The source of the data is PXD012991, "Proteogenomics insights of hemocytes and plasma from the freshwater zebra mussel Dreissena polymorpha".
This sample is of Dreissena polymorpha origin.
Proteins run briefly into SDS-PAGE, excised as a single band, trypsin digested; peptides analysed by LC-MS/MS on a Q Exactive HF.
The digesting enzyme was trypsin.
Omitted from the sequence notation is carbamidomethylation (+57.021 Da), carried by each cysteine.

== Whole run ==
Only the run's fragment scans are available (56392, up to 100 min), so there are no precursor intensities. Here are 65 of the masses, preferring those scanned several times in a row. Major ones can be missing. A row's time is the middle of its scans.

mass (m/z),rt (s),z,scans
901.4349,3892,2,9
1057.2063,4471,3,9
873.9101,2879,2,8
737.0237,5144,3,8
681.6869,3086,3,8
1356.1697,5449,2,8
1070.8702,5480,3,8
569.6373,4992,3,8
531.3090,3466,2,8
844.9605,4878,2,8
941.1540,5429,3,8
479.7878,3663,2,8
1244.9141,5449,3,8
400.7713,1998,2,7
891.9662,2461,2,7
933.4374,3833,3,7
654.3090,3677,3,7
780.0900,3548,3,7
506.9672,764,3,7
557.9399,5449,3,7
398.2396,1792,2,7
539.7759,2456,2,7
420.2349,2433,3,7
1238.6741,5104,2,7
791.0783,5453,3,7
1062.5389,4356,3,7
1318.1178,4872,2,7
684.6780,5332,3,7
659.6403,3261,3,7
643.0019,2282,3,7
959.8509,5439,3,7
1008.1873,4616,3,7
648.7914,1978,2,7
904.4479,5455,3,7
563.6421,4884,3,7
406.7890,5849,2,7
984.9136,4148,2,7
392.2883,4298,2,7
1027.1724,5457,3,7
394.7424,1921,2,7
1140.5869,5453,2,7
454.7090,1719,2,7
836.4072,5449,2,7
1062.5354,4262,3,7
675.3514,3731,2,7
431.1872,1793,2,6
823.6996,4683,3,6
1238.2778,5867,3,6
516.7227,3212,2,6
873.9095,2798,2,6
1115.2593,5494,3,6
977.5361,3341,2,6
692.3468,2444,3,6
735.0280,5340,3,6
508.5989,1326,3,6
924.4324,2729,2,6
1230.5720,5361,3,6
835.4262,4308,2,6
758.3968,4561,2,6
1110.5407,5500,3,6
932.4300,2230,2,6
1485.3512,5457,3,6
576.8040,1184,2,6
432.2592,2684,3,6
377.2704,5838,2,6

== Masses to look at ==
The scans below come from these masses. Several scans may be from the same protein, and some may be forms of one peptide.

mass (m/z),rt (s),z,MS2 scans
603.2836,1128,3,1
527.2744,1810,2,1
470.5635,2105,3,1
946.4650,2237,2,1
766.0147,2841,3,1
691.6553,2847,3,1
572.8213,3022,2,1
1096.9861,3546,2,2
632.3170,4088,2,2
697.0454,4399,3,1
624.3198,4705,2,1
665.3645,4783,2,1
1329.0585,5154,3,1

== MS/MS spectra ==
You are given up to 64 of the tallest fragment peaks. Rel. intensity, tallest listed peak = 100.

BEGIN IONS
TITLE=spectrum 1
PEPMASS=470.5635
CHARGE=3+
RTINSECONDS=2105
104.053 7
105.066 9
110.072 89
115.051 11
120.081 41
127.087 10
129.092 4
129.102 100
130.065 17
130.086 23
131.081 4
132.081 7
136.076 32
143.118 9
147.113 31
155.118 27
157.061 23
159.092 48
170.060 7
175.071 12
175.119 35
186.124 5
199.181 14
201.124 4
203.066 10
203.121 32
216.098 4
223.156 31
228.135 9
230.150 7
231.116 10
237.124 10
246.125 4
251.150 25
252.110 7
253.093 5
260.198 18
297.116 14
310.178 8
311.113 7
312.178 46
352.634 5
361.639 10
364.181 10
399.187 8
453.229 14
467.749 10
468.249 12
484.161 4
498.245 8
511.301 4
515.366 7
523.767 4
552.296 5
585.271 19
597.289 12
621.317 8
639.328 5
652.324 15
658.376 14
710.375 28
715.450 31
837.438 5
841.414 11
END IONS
Peak assignments: y1 at 175.119, y2 at 312.178, y4 at 498.245, y5 at 585.271, b2 at 251.150, b4 at 453.229, b5 at 552.296, b6 at 639.328, b3-H2O at 364.181, b6-H2O at 621.317, a2 at 223.156, imm(M) at 104.053, imm(H) at 110.072, imm(W) at 159.092
Best candidate: HIMAVSWSADHR [near certain]

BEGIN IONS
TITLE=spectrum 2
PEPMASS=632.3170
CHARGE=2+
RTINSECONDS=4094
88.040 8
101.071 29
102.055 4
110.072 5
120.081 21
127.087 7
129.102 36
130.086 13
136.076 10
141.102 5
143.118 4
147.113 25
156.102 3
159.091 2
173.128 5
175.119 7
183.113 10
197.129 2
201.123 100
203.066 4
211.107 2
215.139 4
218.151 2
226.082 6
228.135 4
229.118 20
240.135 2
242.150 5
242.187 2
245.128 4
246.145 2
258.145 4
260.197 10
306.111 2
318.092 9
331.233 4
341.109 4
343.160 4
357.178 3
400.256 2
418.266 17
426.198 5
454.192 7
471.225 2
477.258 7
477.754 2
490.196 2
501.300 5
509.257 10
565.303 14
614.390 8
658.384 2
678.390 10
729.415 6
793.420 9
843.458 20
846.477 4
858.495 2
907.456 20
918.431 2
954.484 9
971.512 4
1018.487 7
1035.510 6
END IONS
Peak assignments: y1 at 147.113, y2 at 260.197, y3 at 331.233, y4 at 418.266, y5 at 565.303, y6 at 678.390, y7 at 793.420, y8 at 907.456, y9 at 1035.510, b2 at 229.118, b3 at 357.178, b4 at 471.225, y1-H2O at 129.102, y1-NH3 at 130.086, y2-H2O at 242.187, y4-H2O at 400.256, y5-CH4SO at 501.300, y6-CH4SO at 614.390, y7-CH4SO at 729.415, y8-CH4SO at 843.458, y9-CH4SO at 971.512, y9-NH3 at 1018.487, y9-H2O^2+ at 509.257, b2-H2O at 211.107, b4-NH3 at 454.192, a1 at 88.040, a2 at 201.123, int LQ at 242.150, int M[+15.9949]SA at 306.111, int NDL at 343.160, int NDLM[+15.9949] at 490.196, imm(Q) at 101.071
Best candidate: DLQNDLM[+15.9949]SALK [near certain]

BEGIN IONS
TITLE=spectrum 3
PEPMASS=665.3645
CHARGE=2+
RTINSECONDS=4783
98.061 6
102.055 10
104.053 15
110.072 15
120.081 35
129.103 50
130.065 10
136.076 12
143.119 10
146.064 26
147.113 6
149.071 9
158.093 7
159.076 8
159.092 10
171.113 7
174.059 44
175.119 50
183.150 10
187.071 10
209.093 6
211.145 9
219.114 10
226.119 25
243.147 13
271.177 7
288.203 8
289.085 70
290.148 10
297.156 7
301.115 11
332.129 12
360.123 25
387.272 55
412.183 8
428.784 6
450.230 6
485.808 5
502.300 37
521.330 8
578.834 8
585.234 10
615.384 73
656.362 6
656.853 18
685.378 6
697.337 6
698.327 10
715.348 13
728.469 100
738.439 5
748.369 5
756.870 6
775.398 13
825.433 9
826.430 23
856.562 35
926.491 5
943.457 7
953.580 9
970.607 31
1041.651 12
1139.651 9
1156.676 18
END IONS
Peak assignments: y1 at 175.119, y2 at 288.203, y3 at 387.272, y4 at 502.300, y5 at 615.384, y6 at 728.469, y7 at 856.562, y7^2+ at 428.784, y8 at 970.607, y8^2+ at 485.808, y9 at 1041.651, y9^2+ at 521.330, y10 at 1156.676, y10^2+ at 578.834, b1 at 174.059, b2 at 289.085, b3 at 360.123, b6 at 715.348, b8 at 943.457, y1-NH3 at 158.093, y2-NH3 at 271.177, y8-NH3 at 953.580, y10-NH3 at 1139.651, b5-NH3 at 585.234, b6-H2O at 697.337, b6-NH3 at 698.327, a1 at 146.064, a3 at 332.129, prec-H2O^2+ at 656.362, prec-NH3^2+ at 656.853, int DA-CO at 159.076, int DA at 187.071, int NK at 243.147, int DAN at 301.115, imm(M) at 104.053
Best candidate: [+42.0106]-MDANKLIDVLR [near certain]

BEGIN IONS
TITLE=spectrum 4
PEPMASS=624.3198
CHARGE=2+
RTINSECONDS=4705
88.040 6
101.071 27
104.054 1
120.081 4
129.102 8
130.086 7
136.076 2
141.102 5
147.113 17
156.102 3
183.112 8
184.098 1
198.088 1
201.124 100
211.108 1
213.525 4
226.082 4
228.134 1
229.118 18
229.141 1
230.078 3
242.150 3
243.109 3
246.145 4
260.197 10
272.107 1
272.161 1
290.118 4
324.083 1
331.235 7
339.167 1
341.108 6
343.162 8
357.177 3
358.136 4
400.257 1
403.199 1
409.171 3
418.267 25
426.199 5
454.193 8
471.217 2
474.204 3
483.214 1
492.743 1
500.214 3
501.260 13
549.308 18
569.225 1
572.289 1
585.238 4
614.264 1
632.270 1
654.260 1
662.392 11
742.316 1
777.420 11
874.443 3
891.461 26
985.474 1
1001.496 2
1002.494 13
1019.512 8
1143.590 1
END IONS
Compared with scan 2, this peptide measures about 15.99 Da lighter. Shared peaks include scan 2's b2, b3, b4, y1, y2, y3 and y4. Shifted by that mass: scan 2's y5 to 549.308, y6 to 662.392, y7 to 777.420, y8 to 891.461, y9 to 1019.512.
Peak assignments: y1 at 147.113, y2 at 260.197, y3 at 331.235, y4 at 418.267, y5 at 549.308, y6 at 662.392, y7 at 777.420, y8 at 891.461, y9 at 1019.512, b2 at 229.118, b3 at 357.177, b4 at 471.217, y1-H2O at 129.102, y1-NH3 at 130.086, y4-H2O at 400.257, y8-NH3 at 874.443, y9-NH3 at 1002.494, y9-H2O^2+ at 501.260, b2-H2O at 211.108, b3-H2O at 339.167, b4-NH3 at 454.193, b5-NH3 at 569.225, a1 at 88.040, a2 at 201.124, int ND at 230.078, int LQ at 242.150, int QN at 243.109, int MSA-H2O at 272.107, int SAL at 272.161, int MSA at 290.118, int NDL at 343.162, int QND at 358.136, int LMSA at 403.199, int NDLM at 474.204, imm(Q) at 101.071, imm(M) at 104.054
Best candidate: DLQNDLMSALK [near certain]

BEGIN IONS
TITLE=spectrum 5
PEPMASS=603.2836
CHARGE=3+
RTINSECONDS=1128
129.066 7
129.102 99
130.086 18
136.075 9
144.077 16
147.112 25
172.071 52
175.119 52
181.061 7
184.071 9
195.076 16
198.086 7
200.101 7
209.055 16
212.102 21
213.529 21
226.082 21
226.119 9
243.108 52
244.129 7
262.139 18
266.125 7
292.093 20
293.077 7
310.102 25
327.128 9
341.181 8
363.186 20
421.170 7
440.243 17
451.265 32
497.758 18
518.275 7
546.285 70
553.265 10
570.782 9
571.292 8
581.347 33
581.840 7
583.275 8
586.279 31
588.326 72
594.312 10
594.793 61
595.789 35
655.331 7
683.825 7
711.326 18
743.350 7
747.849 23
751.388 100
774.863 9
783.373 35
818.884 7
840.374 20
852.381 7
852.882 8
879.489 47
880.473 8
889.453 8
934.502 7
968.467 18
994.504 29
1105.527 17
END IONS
Peak assignments: y1 at 147.112, y2 at 262.139, y3 at 363.186, y5 at 583.275, y6 at 711.326, y9 at 1105.527, y9^2+ at 553.265, y11^2+ at 683.825, y13^2+ at 747.849, y14^2+ at 783.373, y15^2+ at 818.884, b2 at 172.071, b3 at 243.108, b9 at 840.374, b10 at 968.467, y1-H2O at 129.102, y1-NH3 at 130.086, y2-H2O at 244.129, y14-NH3^2+ at 774.863, b3-NH3 at 226.082, a2 at 144.077, int GAA at 200.101, imm(Y) at 136.075
Best candidate: NGAAGAFNHKEQGYTDK [near certain]

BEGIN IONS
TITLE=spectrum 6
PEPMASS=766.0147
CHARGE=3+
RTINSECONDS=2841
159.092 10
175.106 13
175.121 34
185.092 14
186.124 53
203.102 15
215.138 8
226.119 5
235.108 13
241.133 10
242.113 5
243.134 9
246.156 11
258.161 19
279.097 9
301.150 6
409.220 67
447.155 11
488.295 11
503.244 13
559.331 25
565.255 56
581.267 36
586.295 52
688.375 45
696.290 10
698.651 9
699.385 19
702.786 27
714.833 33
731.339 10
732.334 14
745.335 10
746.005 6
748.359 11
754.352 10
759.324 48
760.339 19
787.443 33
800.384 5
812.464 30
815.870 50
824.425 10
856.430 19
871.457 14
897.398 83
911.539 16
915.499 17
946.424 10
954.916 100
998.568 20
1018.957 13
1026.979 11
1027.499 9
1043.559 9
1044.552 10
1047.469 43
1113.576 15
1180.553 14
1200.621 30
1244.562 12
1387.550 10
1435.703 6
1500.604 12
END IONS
Peak assignments: y1 at 175.121, y3 at 409.220, y5 at 581.267, y6 at 696.290, y9^2+ at 565.255, y11^2+ at 702.786, y12^2+ at 759.324, y13^2+ at 815.870, y14^2+ at 897.398, y15^2+ at 954.916, y16^2+ at 1018.957, y17^2+ at 1047.469, y17^3+ at 698.651, y18^3+ at 732.334, b2 at 203.102, b5 at 503.244, y11-NH3 at 1387.550, y12-NH3 at 1500.604, b2-H2O at 185.092, b3-H2O at 242.113, a2 at 175.106, prec-NH3^3+ at 760.339, int GK at 186.124, int SF at 235.108, int DY at 279.097, int GKD at 301.150
Best candidate: TTGKDYLLCDYNRDGDSFR [near certain]

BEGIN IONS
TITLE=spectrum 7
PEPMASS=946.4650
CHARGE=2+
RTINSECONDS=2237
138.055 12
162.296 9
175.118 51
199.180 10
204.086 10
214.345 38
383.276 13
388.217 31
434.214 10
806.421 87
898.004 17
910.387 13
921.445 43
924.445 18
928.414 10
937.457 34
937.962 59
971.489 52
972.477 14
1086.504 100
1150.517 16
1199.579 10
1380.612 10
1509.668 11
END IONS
Peak assignments: y1 at 175.118, y3 at 434.214, y7 at 806.421, y8 at 921.445, y10 at 1150.517, y12 at 1380.612, y13 at 1509.668, b3 at 383.276, b8 at 971.489, b9 at 1086.504, b10 at 1199.579, a2 at 199.180, prec-H2O^2+ at 937.457, prec-NH3^2+ at 937.962
Best candidate: IIRETENDDLTGTMQR [near certain]

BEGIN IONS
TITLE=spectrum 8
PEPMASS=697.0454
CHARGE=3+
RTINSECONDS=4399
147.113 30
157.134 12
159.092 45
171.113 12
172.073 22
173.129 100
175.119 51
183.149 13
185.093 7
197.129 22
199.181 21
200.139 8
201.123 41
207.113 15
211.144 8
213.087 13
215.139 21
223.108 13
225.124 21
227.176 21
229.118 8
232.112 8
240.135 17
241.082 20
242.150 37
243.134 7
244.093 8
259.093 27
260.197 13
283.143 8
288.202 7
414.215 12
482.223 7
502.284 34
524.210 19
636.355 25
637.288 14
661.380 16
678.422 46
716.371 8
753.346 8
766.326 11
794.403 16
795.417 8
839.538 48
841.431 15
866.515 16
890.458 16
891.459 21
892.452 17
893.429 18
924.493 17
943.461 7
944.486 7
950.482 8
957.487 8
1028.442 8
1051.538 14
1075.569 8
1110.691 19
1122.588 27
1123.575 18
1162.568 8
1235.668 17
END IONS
Peak assignments: y1 at 147.113, y2 at 260.197, y6 at 794.403, y8 at 1051.538, y9 at 1122.588, y10 at 1235.668, y15^2+ at 924.493, b2 at 242.150, b2-NH3 at 225.124, b4-H2O at 482.223
Best candidate: LQEELQLLAEKYQDQLK [very likely]

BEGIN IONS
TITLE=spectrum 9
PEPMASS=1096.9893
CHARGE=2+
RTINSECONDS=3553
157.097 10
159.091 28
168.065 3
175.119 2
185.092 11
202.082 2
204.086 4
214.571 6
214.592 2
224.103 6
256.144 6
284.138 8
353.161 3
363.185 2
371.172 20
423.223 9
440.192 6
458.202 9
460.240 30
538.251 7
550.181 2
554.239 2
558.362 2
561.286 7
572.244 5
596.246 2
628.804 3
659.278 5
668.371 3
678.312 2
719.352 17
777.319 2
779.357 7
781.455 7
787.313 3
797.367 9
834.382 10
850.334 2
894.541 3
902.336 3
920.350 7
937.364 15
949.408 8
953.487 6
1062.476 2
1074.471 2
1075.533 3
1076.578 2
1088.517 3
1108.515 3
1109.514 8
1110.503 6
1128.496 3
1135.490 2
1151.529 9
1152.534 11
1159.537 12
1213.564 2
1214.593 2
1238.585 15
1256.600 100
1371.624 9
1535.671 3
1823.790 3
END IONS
Peak assignments: y3 at 363.185, y4 at 460.240, y5 at 561.286, y7 at 719.352, y8 at 834.382, y9 at 949.408, y10 at 1062.476, y11 at 1159.537, y12 at 1256.600, y12^2+ at 628.804, y13 at 1371.624, b2 at 185.092, b3 at 371.172, b4 at 458.202, b5 at 572.244, b6 at 659.278, b8 at 937.364, y12-H2O at 1238.585, b3-H2O at 353.161, b4-H2O at 440.192, b5-H2O at 554.239, b8-NH3 at 920.350, a2 at 157.097, int SN at 202.082, int PW-CO at 256.144, int PW at 284.138, int DPPL at 423.223, int PPLDD at 538.251, imm(W) at 159.091
Best candidate: SPWSNSYDPPLDDGTTPSEK [near certain]

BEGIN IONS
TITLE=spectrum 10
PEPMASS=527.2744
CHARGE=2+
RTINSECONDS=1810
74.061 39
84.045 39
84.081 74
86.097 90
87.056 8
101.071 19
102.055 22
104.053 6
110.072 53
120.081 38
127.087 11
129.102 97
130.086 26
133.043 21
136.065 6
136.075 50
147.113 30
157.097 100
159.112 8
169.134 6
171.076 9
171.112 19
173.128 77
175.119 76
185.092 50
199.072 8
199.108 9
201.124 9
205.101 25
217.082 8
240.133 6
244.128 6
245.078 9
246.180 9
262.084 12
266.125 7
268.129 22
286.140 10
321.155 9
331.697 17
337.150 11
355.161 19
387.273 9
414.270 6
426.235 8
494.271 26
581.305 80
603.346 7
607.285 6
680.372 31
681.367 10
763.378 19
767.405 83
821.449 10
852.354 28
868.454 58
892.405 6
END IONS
Peak assignments: nothing assigned
Best candidate: unknown

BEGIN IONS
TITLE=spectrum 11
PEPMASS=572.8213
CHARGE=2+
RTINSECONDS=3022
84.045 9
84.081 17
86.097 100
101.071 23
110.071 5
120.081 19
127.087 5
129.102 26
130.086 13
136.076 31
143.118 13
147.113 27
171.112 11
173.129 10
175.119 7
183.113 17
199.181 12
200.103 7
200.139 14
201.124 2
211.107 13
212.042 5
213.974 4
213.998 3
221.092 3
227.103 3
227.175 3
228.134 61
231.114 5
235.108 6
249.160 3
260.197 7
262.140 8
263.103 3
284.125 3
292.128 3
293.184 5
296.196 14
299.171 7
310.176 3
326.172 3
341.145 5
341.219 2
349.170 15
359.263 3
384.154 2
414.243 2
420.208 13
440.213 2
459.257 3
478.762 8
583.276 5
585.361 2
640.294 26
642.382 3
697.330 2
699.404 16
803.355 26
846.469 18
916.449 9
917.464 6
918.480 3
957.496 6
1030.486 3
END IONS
Peak assignments: y1 at 147.113, y2 at 260.197, y3 at 359.263, y5 at 585.361, y5^2+ at 293.184, y6 at 642.382, y7 at 699.404, y8 at 846.469, b2 at 171.112, b3 at 299.171, y1-H2O at 129.102, y1-NH3 at 130.086, y9-NH3 at 957.496, y9-H2O^2+ at 478.762, a2 at 143.118, int GPE at 284.125, int PEV at 326.172, int GGPE at 341.145, imm(E-H2O) at 84.045, imm(K-NH3) at 84.081, imm(L/I) at 86.097, imm(Q) at 101.071, imm(F) at 120.081
Best candidate: VAQFGGPEVLK [near certain]
Further peaks fit a co-eluting peptide: LNIYGYASDK (2+), giving b2 at 228.134, y2 at 262.140, b3 at 341.219, y3 at 349.170, y4 at 420.208, y5 at 583.276, y6 at 640.294, y7 at 803.355, y9 at 1030.486

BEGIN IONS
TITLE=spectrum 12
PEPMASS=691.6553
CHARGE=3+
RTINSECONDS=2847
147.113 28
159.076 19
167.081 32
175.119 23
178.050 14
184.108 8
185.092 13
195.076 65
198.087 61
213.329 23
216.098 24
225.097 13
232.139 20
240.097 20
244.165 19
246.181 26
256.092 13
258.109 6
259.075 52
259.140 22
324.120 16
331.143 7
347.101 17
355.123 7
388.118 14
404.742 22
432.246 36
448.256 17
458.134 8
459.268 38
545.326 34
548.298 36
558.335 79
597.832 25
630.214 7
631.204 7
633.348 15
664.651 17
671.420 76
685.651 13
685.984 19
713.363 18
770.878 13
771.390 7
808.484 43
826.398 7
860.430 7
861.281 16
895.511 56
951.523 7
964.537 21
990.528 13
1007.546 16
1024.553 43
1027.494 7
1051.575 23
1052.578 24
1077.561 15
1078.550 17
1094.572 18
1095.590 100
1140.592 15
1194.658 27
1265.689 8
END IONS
Peak assignments: y1 at 175.119, y2 at 232.139, y4 at 459.268, y5 at 558.335, y6 at 671.420, y7 at 808.484, y7^2+ at 404.742, y8 at 895.511, y8^2+ at 448.256, y9 at 1024.553, y10 at 1095.590, y10^2+ at 548.298, y11 at 1194.658, y11^2+ at 597.832, y12 at 1265.689, y12^2+ at 633.348, y13^2+ at 713.363, y14^2+ at 770.878, y15-NH3^2+ at 826.398, b2-NH3 at 259.075, b3-NH3 at 388.118, b5-H2O at 630.214, b5-NH3 at 631.204, b7-H2O at 861.281, prec-H2O^3+ at 685.651, prec-NH3^3+ at 685.984, int SH at 225.097, int EQ-H2O at 240.097, int EQ at 258.109, int CAV at 331.143, int DCA at 347.101
Best candidate: QM[+15.9949]EQDCAVAESHLVNIGR [near certain]

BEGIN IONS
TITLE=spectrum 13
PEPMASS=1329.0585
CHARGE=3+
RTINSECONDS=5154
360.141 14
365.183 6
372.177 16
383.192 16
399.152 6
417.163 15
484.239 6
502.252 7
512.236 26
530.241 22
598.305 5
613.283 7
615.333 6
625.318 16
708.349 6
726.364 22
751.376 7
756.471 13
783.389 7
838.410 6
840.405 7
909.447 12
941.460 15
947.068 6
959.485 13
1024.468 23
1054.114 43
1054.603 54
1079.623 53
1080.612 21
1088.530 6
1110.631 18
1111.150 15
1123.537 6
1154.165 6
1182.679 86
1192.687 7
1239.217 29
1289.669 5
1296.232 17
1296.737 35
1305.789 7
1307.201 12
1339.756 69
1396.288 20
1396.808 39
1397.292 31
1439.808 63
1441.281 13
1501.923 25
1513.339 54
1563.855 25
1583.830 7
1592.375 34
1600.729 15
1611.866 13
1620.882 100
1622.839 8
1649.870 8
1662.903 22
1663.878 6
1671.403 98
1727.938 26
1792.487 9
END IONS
Peak assignments: y8 at 756.471, y11 at 1079.623, y12 at 1192.687, y13 at 1305.789, y15 at 1501.923, y21^2+ at 1054.114, y22^2+ at 1110.631, y23^2+ at 1154.165, y24^2+ at 1182.679, y25^2+ at 1239.217, y26^2+ at 1296.232, y27^2+ at 1339.756, y28^2+ at 1396.288, y29^2+ at 1439.808, y30^2+ at 1513.339, y31^2+ at 1563.855, y32^2+ at 1592.375, y33^2+ at 1620.882, y34^2+ at 1671.403, y35^2+ at 1727.938, y36^2+ at 1792.487, b5 at 530.241, b10 at 959.485, y33-H2O^2+ at 1611.866, y34-NH3^2+ at 1662.903, b4-H2O at 383.192, b5-H2O at 512.236, b6-H2O at 625.318, b7-H2O at 726.364, b8-H2O at 783.389, b9-H2O at 840.405, b10-H2O at 941.460, b11-H2O at 1088.530, a5 at 502.252, int TEE at 360.141, int EEL at 372.177, int GTEE at 417.163, y26^2+ 13C at 1296.737
Best candidate: LGTEELTGGTFSLSNIGSIGGTYARPVILPPEVAIGALGR selected as M+1 [near certain]

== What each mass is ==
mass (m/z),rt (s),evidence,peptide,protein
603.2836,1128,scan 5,NGAAGAFNHKEQGYTDK,Enoyl reductase (ER) domain-containing protein (A0A9D4FQ72)
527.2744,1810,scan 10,not assigned,-
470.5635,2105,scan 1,HIMAVSWSADHR,Dihydrolipoamide acetyltransferase component of pyruvate dehydrogenase complex (A0A9D4L3F9)
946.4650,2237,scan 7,IIRETENDDLTGTMQR,Importin N-terminal domain-containing protein (A0A9D4LGQ8)
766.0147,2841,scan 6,TTGKDYLLCDYNRDGDSFR,F-actin-capping protein subunit beta (A0A9D4GMS8)
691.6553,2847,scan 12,QM[+15.9949]EQDCAVAESHLVNIGR,F-actin-capping protein subunit beta (A0A9D4GMS8)
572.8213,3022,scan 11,VAQFGGPEVLK,Enoyl reductase (ER) domain-containing protein (A0A9D4FQ72)
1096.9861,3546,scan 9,SPWSNSYDPPLDDGTTPSEK,F-actin-capping protein subunit beta (A0A9D4GMS8)
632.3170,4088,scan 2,DLQNDLM[+15.9949]SALK,F-actin-capping protein subunit beta (A0A9D4GMS8)
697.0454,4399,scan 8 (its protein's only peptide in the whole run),LQEELQLLAEKYQDQLK,Uncharacterized protein (A0A9D4GIM9) (rests on one peptide)
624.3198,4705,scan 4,DLQNDLMSALK,F-actin-capping protein subunit beta (A0A9D4GMS8)
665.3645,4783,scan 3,[+42.0106]-MDANKLIDVLR,Importin N-terminal domain-containing protein (A0A9D4LGQ8)
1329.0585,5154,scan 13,LGTEELTGGTFSLSNIGSIGGTYARPVILPPEVAIGALGR selected as M+1,Dihydrolipoamide acetyltransferase component of pyruvate dehydrogenase complex (A0A9D4L3F9)

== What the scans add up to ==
- Scans 1 and 13: 2 peptides of Dihydrolipoamide acetyltransferase component of pyruvate dehydrogenase complex (DPMN_092180, A0A9D4L3F9). These scans cover residues 381-420 and 437-448 of its 477 residues.
- Scans 2, 4, 6, 9 and 12: 4 peptides of F-actin-capping protein subunit beta (DPMN_120165, A0A9D4GMS8). These scans cover residues 54-92, 196-213 and 255-265 of its 271 residues.
- Scans 3 and 7: 2 peptides of Importin N-terminal domain-containing protein (DPMN_100118, A0A9D4LGQ8). These scans cover residues 1-11 and 550-565 of its 923 residues.
- Scans 5 and 11: 2 peptides of Enoyl reductase (ER) domain-containing protein (DPMN_156160, A0A9D4FQ72). These scans cover residues 12-22 and 193-209 of its 330 residues.